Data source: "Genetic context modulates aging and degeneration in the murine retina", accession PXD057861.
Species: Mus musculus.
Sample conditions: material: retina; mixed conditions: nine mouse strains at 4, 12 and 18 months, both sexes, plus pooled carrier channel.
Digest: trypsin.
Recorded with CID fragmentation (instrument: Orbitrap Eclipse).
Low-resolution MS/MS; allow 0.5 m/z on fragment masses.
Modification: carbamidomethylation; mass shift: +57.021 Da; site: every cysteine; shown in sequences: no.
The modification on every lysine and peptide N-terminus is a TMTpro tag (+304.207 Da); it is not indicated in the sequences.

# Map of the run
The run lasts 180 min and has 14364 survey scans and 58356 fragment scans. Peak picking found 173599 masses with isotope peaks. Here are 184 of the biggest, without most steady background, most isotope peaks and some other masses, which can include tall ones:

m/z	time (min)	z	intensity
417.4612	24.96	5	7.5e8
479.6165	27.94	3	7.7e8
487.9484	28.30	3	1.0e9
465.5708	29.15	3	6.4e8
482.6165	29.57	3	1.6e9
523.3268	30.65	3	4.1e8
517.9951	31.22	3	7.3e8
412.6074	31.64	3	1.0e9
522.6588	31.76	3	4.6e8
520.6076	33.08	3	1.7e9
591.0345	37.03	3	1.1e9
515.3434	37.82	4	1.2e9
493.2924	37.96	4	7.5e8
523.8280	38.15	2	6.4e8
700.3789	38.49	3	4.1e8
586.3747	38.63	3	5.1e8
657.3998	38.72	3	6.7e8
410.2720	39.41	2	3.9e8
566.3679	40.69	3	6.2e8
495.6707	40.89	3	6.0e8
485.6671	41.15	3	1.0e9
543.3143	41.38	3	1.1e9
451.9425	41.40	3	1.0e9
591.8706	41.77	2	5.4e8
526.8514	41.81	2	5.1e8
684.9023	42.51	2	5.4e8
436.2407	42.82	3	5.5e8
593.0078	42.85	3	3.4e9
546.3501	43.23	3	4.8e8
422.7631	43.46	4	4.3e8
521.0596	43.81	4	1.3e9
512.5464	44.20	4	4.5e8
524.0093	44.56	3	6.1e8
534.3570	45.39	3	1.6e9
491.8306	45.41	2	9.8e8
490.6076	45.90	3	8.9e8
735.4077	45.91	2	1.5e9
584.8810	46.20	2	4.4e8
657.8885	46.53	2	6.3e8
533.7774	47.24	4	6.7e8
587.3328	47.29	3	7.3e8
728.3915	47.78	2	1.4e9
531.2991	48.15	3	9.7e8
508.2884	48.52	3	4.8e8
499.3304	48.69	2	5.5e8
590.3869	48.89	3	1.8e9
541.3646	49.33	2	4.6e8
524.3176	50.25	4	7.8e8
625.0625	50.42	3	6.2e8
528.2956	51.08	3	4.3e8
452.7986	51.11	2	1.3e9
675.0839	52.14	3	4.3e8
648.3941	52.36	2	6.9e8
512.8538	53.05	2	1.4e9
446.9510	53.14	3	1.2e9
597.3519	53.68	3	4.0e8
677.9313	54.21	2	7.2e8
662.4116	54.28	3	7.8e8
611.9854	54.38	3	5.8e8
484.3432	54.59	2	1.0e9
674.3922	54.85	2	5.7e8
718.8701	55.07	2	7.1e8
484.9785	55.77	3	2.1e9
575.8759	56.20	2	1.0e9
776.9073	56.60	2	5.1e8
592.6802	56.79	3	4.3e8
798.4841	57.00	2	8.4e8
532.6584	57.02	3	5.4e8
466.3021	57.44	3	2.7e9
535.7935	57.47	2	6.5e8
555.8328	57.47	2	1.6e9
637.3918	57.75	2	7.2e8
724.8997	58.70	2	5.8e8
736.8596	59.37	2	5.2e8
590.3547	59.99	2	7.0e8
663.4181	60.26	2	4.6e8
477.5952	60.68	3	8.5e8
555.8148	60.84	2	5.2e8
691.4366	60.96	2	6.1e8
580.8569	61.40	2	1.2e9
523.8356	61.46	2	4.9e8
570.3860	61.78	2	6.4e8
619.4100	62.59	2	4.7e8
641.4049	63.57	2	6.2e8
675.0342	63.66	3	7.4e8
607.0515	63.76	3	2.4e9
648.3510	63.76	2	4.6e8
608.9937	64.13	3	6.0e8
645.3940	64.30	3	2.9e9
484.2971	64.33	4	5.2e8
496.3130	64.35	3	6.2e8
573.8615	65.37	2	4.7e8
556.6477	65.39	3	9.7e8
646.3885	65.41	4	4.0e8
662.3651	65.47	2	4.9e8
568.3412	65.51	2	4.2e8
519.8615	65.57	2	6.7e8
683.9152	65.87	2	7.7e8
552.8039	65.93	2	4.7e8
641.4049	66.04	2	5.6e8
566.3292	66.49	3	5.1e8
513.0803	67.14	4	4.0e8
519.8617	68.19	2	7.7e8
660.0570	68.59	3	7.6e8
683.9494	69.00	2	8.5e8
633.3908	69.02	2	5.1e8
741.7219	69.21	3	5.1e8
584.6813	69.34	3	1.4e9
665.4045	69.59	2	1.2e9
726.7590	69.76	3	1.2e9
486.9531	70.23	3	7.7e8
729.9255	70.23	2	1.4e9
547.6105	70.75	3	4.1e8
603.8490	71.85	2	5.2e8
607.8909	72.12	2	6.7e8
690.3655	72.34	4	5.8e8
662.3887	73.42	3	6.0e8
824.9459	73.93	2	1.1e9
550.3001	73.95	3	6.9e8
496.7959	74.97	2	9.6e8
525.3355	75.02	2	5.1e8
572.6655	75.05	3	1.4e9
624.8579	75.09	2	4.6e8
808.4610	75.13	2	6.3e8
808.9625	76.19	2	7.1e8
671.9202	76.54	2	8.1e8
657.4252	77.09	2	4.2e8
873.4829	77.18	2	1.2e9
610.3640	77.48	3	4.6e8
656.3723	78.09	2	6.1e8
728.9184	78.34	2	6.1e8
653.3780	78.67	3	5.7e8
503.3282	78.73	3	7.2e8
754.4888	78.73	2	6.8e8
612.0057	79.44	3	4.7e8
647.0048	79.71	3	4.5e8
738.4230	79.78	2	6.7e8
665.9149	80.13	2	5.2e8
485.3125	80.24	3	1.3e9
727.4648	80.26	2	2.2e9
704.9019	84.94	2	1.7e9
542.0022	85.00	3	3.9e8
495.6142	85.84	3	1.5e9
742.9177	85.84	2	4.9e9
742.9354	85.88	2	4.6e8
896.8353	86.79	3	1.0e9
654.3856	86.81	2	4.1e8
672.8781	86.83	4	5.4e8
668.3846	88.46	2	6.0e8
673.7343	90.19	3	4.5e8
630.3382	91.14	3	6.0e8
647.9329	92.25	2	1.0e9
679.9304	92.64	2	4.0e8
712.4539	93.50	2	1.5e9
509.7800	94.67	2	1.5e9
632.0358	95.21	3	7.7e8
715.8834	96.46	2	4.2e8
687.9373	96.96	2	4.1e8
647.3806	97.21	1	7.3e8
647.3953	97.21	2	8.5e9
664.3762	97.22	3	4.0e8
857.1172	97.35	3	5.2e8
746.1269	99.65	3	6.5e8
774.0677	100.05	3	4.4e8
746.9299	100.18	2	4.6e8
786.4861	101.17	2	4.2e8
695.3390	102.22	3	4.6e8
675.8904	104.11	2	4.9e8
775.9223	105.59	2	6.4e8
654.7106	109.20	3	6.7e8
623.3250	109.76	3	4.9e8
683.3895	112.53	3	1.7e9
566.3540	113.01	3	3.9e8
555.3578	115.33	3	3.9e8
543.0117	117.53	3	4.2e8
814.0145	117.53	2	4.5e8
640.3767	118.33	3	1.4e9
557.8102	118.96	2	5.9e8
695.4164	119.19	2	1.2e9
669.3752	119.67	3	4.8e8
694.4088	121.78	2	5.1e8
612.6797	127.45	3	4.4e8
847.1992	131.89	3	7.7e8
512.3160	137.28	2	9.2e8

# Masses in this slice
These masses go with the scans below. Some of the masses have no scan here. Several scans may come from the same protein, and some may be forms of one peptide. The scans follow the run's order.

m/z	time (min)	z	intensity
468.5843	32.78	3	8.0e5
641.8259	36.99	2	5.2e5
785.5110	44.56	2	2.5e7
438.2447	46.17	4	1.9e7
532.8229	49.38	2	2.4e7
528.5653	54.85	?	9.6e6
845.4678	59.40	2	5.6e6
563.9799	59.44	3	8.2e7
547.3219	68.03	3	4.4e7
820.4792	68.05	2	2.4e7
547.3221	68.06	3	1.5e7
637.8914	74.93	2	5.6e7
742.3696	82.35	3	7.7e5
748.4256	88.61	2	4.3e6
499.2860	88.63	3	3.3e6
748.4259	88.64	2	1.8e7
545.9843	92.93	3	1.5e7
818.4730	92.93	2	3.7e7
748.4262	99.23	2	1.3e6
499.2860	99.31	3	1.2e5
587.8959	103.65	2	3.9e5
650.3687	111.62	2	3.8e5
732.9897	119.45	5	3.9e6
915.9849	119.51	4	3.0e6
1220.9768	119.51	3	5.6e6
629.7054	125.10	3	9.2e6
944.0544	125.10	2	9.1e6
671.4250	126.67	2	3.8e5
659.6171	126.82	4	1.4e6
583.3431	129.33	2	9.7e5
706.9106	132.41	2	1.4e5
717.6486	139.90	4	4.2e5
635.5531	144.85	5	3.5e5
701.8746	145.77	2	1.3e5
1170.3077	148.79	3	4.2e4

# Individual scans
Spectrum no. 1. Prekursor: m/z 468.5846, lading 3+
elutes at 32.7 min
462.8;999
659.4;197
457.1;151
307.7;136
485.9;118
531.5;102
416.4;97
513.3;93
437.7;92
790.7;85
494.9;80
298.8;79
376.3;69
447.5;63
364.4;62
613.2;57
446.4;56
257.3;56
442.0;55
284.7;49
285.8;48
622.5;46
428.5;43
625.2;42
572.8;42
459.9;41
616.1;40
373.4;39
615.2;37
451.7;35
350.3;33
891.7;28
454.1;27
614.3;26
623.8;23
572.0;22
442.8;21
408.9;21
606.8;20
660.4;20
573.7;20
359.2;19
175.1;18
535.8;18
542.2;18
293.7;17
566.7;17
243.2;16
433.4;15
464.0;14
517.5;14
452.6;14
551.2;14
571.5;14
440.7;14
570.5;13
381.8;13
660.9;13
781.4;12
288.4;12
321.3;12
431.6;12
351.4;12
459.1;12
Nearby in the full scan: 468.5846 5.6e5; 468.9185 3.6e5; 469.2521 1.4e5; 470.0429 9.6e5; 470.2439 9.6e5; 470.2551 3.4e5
Sequence: AHTMQDLQR
Reliability: 0.99
Other candidates: none found
Peak labels: y3 at 416.4, y4 at 531.5, y5 at 659.4, y6 at 790.7, y7 at 891.7, y7++ at 446.4, b1 at 376.3, b2 at 513.3, b3++ at 307.7, b4++ at 373.4, b6++ at 494.9, b6-H2O++ at 485.9, b5++ or y7-H2O++ at 437.7, prec-H2O+++ at 462.8, y5 isotope at 660.4

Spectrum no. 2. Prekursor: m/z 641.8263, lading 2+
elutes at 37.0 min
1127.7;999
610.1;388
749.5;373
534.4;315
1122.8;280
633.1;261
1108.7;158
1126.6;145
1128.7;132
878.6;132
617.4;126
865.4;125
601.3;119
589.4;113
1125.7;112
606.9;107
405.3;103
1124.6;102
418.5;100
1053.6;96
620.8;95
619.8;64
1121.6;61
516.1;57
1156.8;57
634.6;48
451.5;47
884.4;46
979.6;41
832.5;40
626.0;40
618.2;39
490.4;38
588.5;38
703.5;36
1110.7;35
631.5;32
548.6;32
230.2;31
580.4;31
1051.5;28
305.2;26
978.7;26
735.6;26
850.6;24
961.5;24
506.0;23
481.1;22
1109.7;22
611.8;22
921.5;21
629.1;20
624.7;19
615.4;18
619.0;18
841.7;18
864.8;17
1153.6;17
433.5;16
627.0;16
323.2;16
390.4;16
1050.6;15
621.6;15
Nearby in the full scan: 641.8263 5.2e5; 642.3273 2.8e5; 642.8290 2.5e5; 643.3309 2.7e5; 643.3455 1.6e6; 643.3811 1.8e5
Sequence: ISEDETER
Reliability: 0.98
Other candidates: none found
Peak labels: y3 at 405.3, y4 at 534.4, y7 at 865.4, b1 at 418.5, b3 at 634.6, b4 at 749.5, b5 at 878.6, b6 at 979.6, b7 at 1108.7, y5-H2O at 631.5, a1 at 390.4, a5 at 850.6, prec-H2O++ at 633.1, b7 isotope at 1109.7

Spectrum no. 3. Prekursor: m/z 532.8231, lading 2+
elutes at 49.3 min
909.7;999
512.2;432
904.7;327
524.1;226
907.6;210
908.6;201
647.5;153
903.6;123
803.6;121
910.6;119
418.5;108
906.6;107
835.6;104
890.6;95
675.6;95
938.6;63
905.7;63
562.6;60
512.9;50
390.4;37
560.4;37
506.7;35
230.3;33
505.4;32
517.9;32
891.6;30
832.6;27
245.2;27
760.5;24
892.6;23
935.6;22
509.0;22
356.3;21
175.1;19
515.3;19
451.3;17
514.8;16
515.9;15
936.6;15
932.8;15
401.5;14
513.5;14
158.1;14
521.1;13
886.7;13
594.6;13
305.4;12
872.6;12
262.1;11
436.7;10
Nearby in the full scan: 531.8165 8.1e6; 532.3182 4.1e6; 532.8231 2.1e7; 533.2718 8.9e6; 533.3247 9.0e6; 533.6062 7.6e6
Sequence: LSGLQSR
Reliability: 0.99
Other candidates: none found
Peak labels: y5 at 560.4, y6 at 647.5, b1 at 418.5, b2 at 505.4, b3 at 562.6, b4 at 675.6, b5 at 803.6, b6 at 890.6, y2-NH3 at 245.2, prec-H2O++ at 524.1, b6 isotope at 891.6

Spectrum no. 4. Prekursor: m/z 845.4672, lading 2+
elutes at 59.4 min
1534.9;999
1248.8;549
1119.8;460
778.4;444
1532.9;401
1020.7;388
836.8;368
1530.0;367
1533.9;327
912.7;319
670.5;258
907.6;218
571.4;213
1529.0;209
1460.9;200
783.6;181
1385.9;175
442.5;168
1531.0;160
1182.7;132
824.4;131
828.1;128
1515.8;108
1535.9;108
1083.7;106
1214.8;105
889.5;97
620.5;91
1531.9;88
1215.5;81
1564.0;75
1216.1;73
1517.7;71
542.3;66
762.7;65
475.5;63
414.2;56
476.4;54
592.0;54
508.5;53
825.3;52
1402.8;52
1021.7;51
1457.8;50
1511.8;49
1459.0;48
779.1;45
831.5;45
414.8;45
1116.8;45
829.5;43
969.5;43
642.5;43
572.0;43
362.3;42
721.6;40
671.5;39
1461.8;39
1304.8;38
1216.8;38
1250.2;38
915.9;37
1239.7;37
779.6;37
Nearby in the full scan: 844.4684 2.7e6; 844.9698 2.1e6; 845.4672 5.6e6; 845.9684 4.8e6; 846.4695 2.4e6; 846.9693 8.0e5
Sequence: HEVLEGNVGYLR
Reliability: 0.99
Other candidates: none found
Peak labels: y4 at 508.5, y6 at 721.6, y7 at 778.4, y8 at 907.6, y9 at 1020.7, y10 at 1119.8, y11 at 1248.8, b1 at 442.5, b2 at 571.4, b3 at 670.5, b4 at 783.6, b5 at 912.7, b6 at 969.5, b7 at 1083.7, b8 at 1182.7, b9 at 1239.7, b9++ at 620.5, b10 at 1402.8, b11 at 1515.8, y8-H2O at 889.5, b10-NH3 at 1385.9, a3 at 642.5, prec-H2O++ at 836.8, b3 isotope at 671.5, y9 isotope at 1021.7

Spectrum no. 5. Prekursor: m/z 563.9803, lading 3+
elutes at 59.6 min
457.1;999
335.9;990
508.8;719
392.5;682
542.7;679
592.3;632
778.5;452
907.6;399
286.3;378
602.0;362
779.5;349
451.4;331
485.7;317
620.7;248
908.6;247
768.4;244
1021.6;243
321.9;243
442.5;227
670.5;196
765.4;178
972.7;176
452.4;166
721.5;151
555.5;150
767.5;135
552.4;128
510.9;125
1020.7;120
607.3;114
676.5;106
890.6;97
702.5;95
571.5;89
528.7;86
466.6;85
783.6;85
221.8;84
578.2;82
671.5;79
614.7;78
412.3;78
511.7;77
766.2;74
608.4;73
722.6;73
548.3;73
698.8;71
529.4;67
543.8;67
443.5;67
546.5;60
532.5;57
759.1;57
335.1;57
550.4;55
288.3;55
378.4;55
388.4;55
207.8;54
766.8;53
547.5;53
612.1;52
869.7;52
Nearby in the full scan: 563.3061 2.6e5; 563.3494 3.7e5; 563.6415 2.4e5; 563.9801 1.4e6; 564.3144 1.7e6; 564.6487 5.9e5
The same neutral mass as scan 4, in a different charge state and at about the same time. The peaks in common include scan 4's b2, b3, b4, b9++, y6, y7, y8 and y9.
Sequence: HEVLEGNVGYLR
Reliability: 0.99
Other candidates: none found
Peak labels: y2 at 288.3, y3 at 451.4, y6 at 721.5, y7 at 778.5, y8 at 907.6, y9 at 1020.7, y9++ at 510.9, b1 at 442.5, b1++ at 221.8, b2 at 571.5, b2++ at 286.3, b3 at 670.5, b3++ at 335.9, b4 at 783.6, b4++ at 392.5, b5++ at 457.1, b6++ at 485.7, b7++ at 542.7, b8++ at 592.3, b9++ at 620.7, b1 isotope at 443.5, b3 isotope at 671.5, y6 isotope at 722.6, y8 isotope at 908.6

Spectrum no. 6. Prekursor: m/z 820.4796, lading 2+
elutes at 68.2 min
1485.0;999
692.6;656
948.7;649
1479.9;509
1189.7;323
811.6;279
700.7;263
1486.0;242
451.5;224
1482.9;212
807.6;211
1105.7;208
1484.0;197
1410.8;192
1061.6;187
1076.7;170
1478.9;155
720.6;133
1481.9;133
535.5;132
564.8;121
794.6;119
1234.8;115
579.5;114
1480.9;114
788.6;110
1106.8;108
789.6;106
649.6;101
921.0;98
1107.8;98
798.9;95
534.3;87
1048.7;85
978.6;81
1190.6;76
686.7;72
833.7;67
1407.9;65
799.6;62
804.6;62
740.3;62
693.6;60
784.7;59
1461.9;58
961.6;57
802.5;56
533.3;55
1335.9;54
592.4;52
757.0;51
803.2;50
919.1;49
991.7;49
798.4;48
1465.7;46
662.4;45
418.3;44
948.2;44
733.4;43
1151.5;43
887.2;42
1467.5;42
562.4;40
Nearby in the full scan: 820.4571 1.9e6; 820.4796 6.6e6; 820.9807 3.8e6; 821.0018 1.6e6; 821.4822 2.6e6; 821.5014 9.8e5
Sequence: TEGGALDLQK
Reliability: 0.99
Other candidates: none found
Peak labels: y1 at 451.5, y2 at 579.5, y3 at 692.6, y4 at 807.6, y5 at 921.0, y6 at 991.7, y7 at 1048.7, y8 at 1105.7, y9 at 1234.8, b2 at 535.5, b3 at 592.4, b4 at 649.6, b5 at 720.6, b6 at 833.7, b7 at 948.7, b8 at 1061.6, b9 at 1189.7, y2-NH3 at 562.4, prec-H2O++ at 811.6, y3 isotope at 693.6, y8 isotope at 1106.8, b9 isotope at 1190.6

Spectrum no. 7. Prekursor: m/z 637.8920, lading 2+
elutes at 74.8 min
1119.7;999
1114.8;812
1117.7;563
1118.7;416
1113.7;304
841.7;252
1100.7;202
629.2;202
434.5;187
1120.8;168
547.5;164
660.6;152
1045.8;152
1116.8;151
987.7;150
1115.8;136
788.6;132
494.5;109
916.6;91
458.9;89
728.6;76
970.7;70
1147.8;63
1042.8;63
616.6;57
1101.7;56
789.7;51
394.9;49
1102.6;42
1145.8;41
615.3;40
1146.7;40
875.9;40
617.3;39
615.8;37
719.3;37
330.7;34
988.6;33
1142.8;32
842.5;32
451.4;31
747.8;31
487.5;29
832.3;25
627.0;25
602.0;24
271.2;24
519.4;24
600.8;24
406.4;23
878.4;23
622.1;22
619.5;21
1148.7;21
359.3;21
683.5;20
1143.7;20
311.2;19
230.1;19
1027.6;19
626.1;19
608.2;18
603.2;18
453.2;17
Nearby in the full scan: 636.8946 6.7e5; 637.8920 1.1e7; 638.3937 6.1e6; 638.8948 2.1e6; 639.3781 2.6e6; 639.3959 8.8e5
Sequence: EILQQALR
Reliability: 0.99
Other candidates: none found
Peak labels: y3 at 359.3, y4 at 487.5, y6 at 728.6, y7 at 841.7, b1 at 434.5, b2 at 547.5, b3 at 660.6, b4 at 788.6, b5 at 916.6, b6 at 987.7, b7 at 1100.7, b6-NH3 at 970.7, a1 at 406.4, a2 at 519.4, prec-H2O++ at 629.2, b4 isotope at 789.7, y7 isotope at 842.5, b6 isotope at 988.6, b7 isotope at 1101.7

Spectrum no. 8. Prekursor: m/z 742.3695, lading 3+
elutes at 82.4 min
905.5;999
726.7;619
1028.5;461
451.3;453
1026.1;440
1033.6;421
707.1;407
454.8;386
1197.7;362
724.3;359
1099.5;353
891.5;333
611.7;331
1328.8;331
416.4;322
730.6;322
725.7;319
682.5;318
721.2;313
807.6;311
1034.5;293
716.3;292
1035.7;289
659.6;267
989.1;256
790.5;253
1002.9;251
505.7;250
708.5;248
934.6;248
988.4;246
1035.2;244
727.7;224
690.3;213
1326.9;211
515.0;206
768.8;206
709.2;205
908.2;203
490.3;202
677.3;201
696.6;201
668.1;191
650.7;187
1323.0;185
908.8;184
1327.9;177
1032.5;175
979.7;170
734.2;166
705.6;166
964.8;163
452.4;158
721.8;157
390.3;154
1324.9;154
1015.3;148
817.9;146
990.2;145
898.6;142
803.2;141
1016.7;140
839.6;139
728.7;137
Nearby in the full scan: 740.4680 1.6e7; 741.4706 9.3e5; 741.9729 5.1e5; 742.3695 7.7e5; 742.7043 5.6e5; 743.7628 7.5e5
Relative to scan 1, this peptide measures about 821.35 Da heavier. Shared peaks include scan 1's y6 and y7. Shifted by that mass, divided by the ion's charge: that scan's b1 to 1197.7 (b10 here), b6++ to 905.5 (b15++ here).
Sequence: TSGSAAEAFAHTMQDLQR
Reliability: 0.99
Other candidates: none found
Peak labels: y6 at 790.5, y7 at 891.5, y8 at 1028.5, y8++ at 515.0, y9 at 1099.5, y12++ at 724.3, b5 at 708.5, b8 at 979.7, b10 at 1197.7, b11++ at 668.1, b15++ at 905.5, b17++ at 1026.1, y3 or y10+++ at 416.4

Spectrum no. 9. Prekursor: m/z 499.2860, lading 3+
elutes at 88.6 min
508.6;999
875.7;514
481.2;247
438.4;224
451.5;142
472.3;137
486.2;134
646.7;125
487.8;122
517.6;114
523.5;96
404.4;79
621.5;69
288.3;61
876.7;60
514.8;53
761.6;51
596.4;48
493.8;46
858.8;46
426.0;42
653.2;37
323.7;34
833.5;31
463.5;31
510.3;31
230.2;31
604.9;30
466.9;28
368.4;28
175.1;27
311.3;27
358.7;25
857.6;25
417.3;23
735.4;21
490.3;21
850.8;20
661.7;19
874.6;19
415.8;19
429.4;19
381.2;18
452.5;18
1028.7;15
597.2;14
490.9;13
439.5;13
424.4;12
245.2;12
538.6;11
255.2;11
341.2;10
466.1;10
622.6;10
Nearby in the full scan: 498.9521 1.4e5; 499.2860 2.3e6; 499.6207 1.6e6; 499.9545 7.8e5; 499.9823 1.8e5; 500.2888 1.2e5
Sequence: VLEDNIGYLR
Reliability: 0.99
Other candidates: none found
Peak labels: y1 at 175.1, y2 at 288.3, y3 at 451.5, y4 at 508.6, y5 at 621.5, y6 at 735.4, y6++ at 368.4, y7 at 850.8, y7++ at 426.0, b1 at 404.4, b2 at 517.6, b3 at 646.7, b4 at 761.6, b5 at 875.7, b5++ at 438.4, b7++ at 523.5, b5-H2O at 857.6, b6-H2O++ at 486.2, y3 isotope at 452.5, y5 isotope at 622.6, b5 isotope at 876.7

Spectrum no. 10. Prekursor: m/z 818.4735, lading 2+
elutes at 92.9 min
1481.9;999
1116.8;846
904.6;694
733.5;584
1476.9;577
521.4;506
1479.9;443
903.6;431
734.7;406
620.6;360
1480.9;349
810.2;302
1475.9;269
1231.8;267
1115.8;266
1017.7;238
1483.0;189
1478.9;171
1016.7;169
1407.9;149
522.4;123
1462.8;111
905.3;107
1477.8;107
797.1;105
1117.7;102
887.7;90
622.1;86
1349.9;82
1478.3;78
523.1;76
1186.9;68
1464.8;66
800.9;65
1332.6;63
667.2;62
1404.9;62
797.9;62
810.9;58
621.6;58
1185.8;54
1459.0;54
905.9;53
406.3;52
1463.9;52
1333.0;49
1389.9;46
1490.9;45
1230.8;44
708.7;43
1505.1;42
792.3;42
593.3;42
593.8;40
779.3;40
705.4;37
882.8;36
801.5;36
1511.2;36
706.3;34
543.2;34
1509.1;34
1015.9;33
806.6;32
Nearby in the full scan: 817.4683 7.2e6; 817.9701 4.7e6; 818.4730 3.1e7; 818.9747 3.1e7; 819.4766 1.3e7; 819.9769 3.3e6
Sequence: TDVLPGQLGYLR
Reliability: 0.99
Other candidates: none found
Peak labels: y7 at 806.6, y8 at 903.6, y9 at 1016.7, y10 at 1115.8, y11 at 1230.8, b1 at 406.3, b2 at 521.4, b3 at 620.6, b4 at 733.5, b6 at 887.7, b9 at 1185.8, b2 isotope at 522.4

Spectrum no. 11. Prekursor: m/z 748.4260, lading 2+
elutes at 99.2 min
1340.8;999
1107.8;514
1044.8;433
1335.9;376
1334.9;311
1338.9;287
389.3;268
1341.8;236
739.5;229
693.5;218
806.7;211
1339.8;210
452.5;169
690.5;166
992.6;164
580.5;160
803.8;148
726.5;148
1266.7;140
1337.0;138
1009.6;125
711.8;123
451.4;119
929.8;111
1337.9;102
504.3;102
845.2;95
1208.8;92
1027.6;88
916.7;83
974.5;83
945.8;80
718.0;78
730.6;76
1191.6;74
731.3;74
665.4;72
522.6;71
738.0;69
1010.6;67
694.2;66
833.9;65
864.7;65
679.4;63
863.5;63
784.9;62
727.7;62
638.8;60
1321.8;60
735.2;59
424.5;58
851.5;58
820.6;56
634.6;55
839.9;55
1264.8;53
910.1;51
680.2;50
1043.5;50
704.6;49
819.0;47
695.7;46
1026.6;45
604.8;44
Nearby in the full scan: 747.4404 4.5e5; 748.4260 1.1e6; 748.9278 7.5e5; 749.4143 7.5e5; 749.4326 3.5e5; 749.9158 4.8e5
Sequence: FQLLGEDTLR
Reliability: 0.99
Other candidates: none found
Peak labels: y3 at 389.3, y4 at 504.3, y6 at 690.5, y8 at 916.7, y9 at 1044.8, b1 at 452.5, b2 at 580.5, b3 at 693.5, b4 at 806.7, b5 at 863.5, b6 at 992.6, b7 at 1107.8, b8 at 1208.8, b9 at 1321.8, y9-H2O at 1026.6, y9-NH3 at 1027.6, b8-NH3 at 1191.6, a1 at 424.5, a3 at 665.4, prec-H2O++ at 739.5

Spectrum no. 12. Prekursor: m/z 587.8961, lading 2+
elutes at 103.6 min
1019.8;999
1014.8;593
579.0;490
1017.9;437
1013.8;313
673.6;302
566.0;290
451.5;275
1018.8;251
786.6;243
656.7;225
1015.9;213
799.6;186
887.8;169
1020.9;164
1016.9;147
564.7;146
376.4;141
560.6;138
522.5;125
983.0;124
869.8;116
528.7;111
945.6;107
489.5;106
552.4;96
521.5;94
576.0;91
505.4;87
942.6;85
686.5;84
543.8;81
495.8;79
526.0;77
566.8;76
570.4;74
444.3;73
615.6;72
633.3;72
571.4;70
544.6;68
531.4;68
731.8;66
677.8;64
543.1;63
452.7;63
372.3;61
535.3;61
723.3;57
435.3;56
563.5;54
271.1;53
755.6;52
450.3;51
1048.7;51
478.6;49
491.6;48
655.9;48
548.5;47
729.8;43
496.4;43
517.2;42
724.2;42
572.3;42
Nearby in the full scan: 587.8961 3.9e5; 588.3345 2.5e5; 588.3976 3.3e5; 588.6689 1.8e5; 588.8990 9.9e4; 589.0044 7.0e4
Sequence: ALAILTLR
Reliability: 0.99
Other candidates: none found
Peak labels: y5 at 615.6, y6 at 686.5, y7 at 799.6, b1 at 376.4, b2 at 489.5, b3 at 560.6, b4 at 673.6, b5 at 786.6, b6 at 887.8, y3-NH3 at 372.3, b6-H2O at 869.8, prec-H2O++ at 579.0

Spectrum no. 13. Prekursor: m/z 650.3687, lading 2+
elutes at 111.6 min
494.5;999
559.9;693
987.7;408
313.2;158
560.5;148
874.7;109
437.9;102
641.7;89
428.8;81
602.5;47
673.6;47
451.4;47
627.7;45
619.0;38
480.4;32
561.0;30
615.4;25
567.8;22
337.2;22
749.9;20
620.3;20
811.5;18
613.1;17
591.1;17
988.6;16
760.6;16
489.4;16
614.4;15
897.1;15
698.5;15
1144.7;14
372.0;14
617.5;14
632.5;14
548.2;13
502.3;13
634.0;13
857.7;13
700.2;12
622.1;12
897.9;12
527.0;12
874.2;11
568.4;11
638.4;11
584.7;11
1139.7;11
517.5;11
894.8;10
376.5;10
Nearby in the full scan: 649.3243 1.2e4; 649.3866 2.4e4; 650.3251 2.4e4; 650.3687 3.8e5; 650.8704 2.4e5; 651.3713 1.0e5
Sequence: AIIASNIMY
Reliability: 0.99
Other candidates: none found
Peak labels: y2 at 313.2, b3 at 602.5, b4 at 673.6, b6 at 874.7, b7 at 987.7, prec-H2O++ at 641.7, b7 isotope at 988.6

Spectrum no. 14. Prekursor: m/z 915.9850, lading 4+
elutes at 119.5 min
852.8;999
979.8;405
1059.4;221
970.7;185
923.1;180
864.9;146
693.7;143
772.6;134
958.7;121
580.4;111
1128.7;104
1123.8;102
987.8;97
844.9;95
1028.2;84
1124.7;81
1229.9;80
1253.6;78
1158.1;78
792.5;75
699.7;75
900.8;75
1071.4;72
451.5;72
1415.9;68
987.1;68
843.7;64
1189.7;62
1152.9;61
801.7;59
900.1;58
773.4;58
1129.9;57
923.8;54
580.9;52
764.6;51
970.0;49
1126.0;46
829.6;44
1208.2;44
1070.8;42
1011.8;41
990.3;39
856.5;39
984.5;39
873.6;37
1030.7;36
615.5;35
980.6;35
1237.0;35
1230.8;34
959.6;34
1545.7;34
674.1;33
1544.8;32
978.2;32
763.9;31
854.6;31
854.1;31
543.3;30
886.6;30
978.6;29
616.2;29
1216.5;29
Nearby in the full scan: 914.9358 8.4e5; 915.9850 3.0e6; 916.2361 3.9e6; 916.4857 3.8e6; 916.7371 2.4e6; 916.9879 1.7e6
Sequence: SLGPLGGGGQTWEGSGVLPCVGTPAEQALEK
Reliability: 0.99
Other candidates: none found
Peak labels: y1 at 451.5, y2 at 580.4, y3 at 693.7, y4 at 764.6, y13++ at 852.8, y15++ at 958.7, y16++ at 987.1, y17++ at 1030.7, y18++ at 1059.4, y19++ at 1123.8, b5 at 772.6, b6 at 829.6, b7 at 886.6, b10 at 1128.7, b11 at 1229.9, b12 at 1415.9, b15++ at 844.9, b16++ at 873.6, b17++ at 923.1, b18++ at 979.8, b19++ at 1028.2, b16-H2O++ at 864.9, b18-H2O++ at 970.7, b5 isotope at 773.4, b10 isotope at 1129.9, b11 isotope at 1230.8

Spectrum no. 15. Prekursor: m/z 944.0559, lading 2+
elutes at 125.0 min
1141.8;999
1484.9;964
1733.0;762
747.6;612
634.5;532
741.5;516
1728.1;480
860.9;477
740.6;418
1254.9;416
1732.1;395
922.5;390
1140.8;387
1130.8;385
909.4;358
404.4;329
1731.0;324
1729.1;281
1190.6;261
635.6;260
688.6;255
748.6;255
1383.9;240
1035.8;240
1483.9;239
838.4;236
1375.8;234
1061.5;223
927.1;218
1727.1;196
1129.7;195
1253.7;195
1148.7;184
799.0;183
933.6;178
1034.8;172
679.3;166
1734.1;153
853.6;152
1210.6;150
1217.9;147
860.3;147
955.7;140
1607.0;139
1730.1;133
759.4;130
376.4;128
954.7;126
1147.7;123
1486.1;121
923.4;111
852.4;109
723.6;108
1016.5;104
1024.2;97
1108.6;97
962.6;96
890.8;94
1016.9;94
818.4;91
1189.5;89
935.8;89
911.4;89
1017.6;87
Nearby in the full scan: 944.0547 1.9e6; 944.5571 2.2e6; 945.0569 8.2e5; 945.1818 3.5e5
Sequence: VTEIWTLPLVAGQR
Reliability: 0.90
Other candidates: none found
Peak labels: y7 at 740.6, y8 at 853.6, y9 at 954.7, y10 at 1140.8, y11 at 1253.7, y13 at 1483.9, b1 at 404.4, b3 at 634.5, b4 at 747.6, b5 at 933.6, b6 at 1034.8, b7 at 1147.7, y7-NH3 at 723.6, b7-H2O at 1129.7, a1 at 376.4, b3 isotope at 635.6, b4 isotope at 748.6

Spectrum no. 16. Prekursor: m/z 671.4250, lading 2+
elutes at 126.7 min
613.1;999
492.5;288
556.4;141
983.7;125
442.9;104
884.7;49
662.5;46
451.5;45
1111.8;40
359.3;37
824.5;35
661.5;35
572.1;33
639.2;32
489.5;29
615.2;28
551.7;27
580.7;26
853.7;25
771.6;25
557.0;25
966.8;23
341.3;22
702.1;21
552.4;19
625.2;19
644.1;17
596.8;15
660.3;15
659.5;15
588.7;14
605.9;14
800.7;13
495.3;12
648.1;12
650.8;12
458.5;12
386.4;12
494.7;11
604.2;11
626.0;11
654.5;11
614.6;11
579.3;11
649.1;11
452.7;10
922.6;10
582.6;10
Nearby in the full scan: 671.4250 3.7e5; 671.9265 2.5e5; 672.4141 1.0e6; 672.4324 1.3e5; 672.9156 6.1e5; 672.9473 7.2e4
Sequence: AIGPQLVQLV
Reliability: 0.90
Other candidates: none found
Peak labels: y3 at 359.3, y8 at 853.7, b2 at 489.5, b5 at 771.6, b6 at 884.7, b7 at 983.7, b8 at 1111.8, y3-H2O at 341.3, prec-H2O++ at 662.5

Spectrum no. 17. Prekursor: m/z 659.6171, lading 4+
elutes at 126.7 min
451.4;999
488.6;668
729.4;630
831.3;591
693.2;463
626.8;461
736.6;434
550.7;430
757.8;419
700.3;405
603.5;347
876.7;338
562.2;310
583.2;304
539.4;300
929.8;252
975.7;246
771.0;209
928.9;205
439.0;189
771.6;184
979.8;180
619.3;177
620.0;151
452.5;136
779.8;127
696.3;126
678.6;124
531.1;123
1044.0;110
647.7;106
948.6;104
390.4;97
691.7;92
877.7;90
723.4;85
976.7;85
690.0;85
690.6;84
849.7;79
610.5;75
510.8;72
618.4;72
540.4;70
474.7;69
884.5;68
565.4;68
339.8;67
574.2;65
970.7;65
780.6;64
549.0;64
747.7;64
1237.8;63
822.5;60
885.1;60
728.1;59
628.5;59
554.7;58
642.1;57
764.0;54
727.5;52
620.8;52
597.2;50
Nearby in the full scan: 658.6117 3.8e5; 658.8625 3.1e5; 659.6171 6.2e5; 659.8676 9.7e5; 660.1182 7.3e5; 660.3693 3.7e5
Sequence: LLSEEVFDFSSGQITQVK
Reliability: 0.99
Other candidates: none found
Peak labels: y1 at 451.4, y2 at 550.7, y3 at 678.6, y3++ at 339.8, y4 at 779.8, y7++ at 539.4, y8++ at 583.2, y9++ at 626.8, y10++ at 700.3, y11++ at 757.8, y12++ at 831.3, b3 at 618.4, b4 at 747.7, b5 at 876.7, b5++ at 439.0, b6 at 975.7, b6++ at 488.6, b8 at 1237.8, b9++ at 693.2, b10++ at 736.6, b15++ at 979.8, b16++ at 1044.0, b10-H2O++ at 727.5, b11-H2O++ at 771.0, b15-H2O++ at 970.7, a1 or y4++ at 390.4, y1 isotope at 452.5, y4 isotope at 780.6, b5 isotope at 877.7, b6 isotope at 976.7

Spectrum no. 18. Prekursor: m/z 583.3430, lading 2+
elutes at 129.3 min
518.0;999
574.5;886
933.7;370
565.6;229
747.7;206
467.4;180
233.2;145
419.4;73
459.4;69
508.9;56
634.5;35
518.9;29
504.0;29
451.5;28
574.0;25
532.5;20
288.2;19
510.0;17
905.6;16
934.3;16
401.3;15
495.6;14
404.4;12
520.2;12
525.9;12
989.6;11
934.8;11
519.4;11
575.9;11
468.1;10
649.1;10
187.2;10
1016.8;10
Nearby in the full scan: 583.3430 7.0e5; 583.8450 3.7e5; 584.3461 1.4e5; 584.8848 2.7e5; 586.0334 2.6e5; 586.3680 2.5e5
Compared with scan 15, the neutral mass is about 721.43 Da lighter. Shared peaks include scan 15's b3, b4 and b5. Moved by the same mass: that scan's y9 to 233.2 (y2 here), y10 to 419.4 (y3 here).
Sequence: VTEIWTL
Reliability: 0.95
Other candidates: none found
Peak labels: y2 at 233.2, y3 at 419.4, b3 at 634.5, b4 at 747.7, b5 at 933.7, prec-H2O++ at 574.5

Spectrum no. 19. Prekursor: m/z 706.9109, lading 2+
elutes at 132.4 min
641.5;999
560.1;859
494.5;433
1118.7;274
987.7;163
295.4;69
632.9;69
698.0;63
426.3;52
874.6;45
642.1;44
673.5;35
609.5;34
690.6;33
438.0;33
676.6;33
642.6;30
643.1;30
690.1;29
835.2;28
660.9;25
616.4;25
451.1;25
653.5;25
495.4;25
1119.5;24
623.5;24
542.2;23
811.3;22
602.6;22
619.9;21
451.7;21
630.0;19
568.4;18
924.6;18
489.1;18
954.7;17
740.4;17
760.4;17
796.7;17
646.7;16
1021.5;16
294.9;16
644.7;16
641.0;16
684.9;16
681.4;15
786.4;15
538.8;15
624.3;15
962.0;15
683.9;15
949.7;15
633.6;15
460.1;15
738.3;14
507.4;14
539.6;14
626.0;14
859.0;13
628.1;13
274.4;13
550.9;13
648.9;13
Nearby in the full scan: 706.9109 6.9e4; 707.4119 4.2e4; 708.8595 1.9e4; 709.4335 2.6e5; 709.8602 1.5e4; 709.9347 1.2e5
Relative to scan 13, the neutral mass is about 113.08 Da heavier. Shared peaks include scan 13's b3, b4, b6 and b7. Moved by the same mass: scan 13's y2 to 426.3 (y3 here).
Sequence: AIIASNIMYI
Reliability: 0.99
Other candidates: none found
Peak labels: y2 at 295.4, y3 at 426.3, y5 at 653.5, y7 at 811.3, b3 at 602.6, b4 at 673.5, b6 at 874.6, b7 at 987.7, b8 at 1118.7, prec-H2O++ at 698.0

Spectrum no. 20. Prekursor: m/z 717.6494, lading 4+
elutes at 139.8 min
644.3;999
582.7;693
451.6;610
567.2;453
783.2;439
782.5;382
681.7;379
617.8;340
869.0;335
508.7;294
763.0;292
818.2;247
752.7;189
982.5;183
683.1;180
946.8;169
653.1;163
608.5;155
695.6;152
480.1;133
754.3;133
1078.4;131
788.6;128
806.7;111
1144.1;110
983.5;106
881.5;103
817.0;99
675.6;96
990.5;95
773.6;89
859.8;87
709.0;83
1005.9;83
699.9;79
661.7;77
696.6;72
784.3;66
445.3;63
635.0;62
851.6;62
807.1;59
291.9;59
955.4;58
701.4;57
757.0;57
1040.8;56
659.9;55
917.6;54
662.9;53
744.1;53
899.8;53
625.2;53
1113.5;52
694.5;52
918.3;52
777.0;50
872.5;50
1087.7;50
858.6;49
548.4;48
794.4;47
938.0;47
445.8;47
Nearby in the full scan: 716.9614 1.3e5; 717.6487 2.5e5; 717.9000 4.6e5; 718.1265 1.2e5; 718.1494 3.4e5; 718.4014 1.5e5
Sequence: SVAILTSGVTAGAAEEFTYIMK
Reliability: 0.99
Other candidates: none found
Peak labels: y1 at 451.6, y2 at 582.7, y2++ at 291.9, y3 at 695.6, y4 at 858.6, y8++ at 683.1, y10++ at 754.3, y11++ at 782.5, y12++ at 818.2, y14++ at 918.3, y15++ at 946.8, y16++ at 990.5, y17++ at 1040.8, b4 at 675.6, b5 at 788.6, b9++ at 567.2, b11++ at 653.1, b12++ at 681.7, b14++ at 752.7, b15++ at 817.0, b16++ at 881.5, b17++ at 955.4, b18++ at 1005.9, y11-H2O++ at 773.6, y13-H2O++ at 859.8, b11-H2O++ at 644.3, b19-H2O++ at 1078.4, y3 isotope at 696.6

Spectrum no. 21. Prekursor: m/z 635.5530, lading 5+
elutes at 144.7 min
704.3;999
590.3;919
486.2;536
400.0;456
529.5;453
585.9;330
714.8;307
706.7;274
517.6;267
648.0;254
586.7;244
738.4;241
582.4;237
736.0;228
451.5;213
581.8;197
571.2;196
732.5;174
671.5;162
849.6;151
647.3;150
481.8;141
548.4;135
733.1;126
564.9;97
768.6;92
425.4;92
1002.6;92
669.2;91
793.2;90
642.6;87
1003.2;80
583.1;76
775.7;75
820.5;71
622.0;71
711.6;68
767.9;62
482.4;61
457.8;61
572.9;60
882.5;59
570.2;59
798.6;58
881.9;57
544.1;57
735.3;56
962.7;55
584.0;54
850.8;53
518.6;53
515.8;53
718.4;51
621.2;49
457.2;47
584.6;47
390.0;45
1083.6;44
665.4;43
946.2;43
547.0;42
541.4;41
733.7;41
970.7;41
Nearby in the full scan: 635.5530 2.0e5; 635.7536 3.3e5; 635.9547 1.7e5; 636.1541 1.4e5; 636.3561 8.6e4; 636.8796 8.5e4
Sequence: VTSEGALAEMLGADLQILSGDPHLK
Reliability: 0.99
Other candidates: none found
Peak labels: y1 at 451.5, y4 at 798.6, y4++ at 400.0, y6 at 970.7, y6++ at 486.2, y7++ at 529.5, y8++ at 585.9, y9++ at 642.6, y10++ at 706.7, y12++ at 820.5, y13+++ at 571.2, y14+++ at 590.3, y16+++ at 671.5, y17+++ at 714.8, y18+++ at 738.4, b6 at 849.6, b6++ at 425.4, b7 at 962.7, b8++ at 517.6, b16++ at 946.2, b17++ at 1002.6

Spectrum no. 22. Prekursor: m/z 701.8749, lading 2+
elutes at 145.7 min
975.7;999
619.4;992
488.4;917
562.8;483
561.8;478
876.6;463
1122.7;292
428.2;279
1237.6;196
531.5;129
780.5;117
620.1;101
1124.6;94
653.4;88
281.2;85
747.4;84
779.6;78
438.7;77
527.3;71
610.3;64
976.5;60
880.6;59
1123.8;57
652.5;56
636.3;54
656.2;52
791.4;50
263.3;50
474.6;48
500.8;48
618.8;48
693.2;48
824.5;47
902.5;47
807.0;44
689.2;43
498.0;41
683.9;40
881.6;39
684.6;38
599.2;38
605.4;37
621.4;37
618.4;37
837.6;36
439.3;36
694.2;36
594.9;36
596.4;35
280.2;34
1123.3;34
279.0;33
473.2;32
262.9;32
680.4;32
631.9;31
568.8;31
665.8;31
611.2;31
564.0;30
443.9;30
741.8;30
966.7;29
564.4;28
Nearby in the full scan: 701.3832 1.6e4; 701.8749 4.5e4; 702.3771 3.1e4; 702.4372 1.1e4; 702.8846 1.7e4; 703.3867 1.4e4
Compared with scan 17, this peptide measures about 1232.70 Da lighter. Shared peaks include scan 17's b4, b5, b6 and b8.
Sequence: LLSEEVFDF
Reliability: 0.99
Other candidates: none found
Peak labels: y2 at 281.2, y3 at 428.2, y4 at 527.3, b2 at 531.5, b4 at 747.4, b5 at 876.6, b6 at 975.7, b7 at 1122.7, b8 at 1237.6

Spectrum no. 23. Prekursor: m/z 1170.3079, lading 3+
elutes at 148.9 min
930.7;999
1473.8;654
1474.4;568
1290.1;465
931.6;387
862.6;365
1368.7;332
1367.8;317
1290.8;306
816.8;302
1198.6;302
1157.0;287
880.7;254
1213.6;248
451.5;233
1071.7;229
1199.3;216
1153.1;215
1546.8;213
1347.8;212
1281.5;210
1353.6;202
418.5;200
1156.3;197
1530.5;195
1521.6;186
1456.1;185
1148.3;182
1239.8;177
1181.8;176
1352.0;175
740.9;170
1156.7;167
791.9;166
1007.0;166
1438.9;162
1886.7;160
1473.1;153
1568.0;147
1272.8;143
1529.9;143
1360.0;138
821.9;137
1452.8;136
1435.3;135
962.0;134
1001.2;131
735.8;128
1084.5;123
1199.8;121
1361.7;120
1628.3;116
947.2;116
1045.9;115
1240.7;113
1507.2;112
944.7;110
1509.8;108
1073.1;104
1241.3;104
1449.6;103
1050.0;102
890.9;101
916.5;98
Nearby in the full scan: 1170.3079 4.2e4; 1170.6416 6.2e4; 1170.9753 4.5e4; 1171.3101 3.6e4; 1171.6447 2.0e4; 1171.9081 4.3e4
Sequence: ISTPLNPGNPVNNQMFIQDYVANLLK
Reliability: 0.99
Other candidates: none found
Peak labels: y1 at 451.5, y4 at 791.9, y5 at 862.6, y6 at 962.0, y8 at 1239.8, y9 at 1367.8, y11 at 1628.3, y14++ at 1001.2, y17++ at 1156.3, y18++ at 1213.6, y20++ at 1290.1, y25++ at 1546.8, b1 at 418.5, b5 at 816.8, b6 at 930.7, b9 at 1198.6, b17++ at 1071.7, b22++ at 1360.0, b25++ at 1529.9, y20-H2O++ at 1281.5, b9-NH3 at 1181.8, b6 isotope at 931.6, y8 isotope at 1240.7

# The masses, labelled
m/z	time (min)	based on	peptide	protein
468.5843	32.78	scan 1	AHTMQDLQR	Rbp3
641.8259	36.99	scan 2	ISEDETER	Acin1
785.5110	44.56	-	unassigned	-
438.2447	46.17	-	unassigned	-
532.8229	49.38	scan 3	LSGLQSR	Rbp3
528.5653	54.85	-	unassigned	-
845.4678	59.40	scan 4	HEVLEGNVGYLR	Rbp3
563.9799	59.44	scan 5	HEVLEGNVGYLR	Rbp3
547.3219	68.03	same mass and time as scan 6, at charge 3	TEGGALDLQK	Rbp3
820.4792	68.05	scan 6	TEGGALDLQK	Rbp3
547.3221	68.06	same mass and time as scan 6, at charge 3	TEGGALDLQK	Rbp3
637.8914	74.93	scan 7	EILQQALR	Rbp3
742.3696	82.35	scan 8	TSGSAAEAFAHTMQDLQR	Rbp3
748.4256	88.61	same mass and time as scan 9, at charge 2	VLEDNIGYLR	Rbp3
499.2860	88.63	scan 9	VLEDNIGYLR	Rbp3
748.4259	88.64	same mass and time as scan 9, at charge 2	VLEDNIGYLR	Rbp3
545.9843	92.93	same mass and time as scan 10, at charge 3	TDVLPGQLGYLR	Rbp3
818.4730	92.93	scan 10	TDVLPGQLGYLR	Rbp3
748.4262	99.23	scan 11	FQLLGEDTLR	Rp1l1
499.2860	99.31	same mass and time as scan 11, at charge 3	FQLLGEDTLR	Rp1l1
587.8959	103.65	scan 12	ALAILTLR	Rbp3
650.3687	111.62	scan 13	AIIASNIMY	Xpo1
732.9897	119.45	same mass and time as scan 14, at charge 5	SLGPLGGGGQTWEGSGVLPCVGTPAEQALEK	Rbp3
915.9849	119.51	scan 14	SLGPLGGGGQTWEGSGVLPCVGTPAEQALEK	Rbp3
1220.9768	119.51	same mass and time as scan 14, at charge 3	SLGPLGGGGQTWEGSGVLPCVGTPAEQALEK	Rbp3
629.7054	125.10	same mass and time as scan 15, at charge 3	VTEIWTLPLVAGQR	Rbp3
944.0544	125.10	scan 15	VTEIWTLPLVAGQR	Rbp3
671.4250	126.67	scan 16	AIGPQLVQLV	Rbp3
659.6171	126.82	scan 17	LLSEEVFDFSSGQITQVK	Xpo1
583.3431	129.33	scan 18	VTEIWTL	Rbp3
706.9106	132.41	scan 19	AIIASNIMYI	Xpo1
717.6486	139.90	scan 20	SVAILTSGVTAGAAEEFTYIMK	Rbp3
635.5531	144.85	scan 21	VTSEGALAEMLGADLQILSGDPHLK	Rbp3
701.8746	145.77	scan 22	LLSEEVFDF	Xpo1
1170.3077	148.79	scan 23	ISTPLNPGNPVNNQMFIQDYVANLLK	Xpo1

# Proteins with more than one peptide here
- Scans 1, 3, 4, 5, 6, 7, 8, 9, 10, 12, 14, 15, 16, 18, 20 and 21: 15 peptides of Retinol-binding protein 3 (Rbp3, P49194). These scans cover residues 123-134, 259-268, 285-323, 734-745, 757-766, 818-831, 845-862, 963-969, 973-997, 1035-1044, 1136-1157 and 1226-1233 of its 1234 residues.
- Scans 13, 17, 19, 22 and 23: 5 peptides of Exportin-1 (Xpo1, Q6P5F9). These scans cover residues 173-190, 538-547 and 958-983 of its 1071 residues.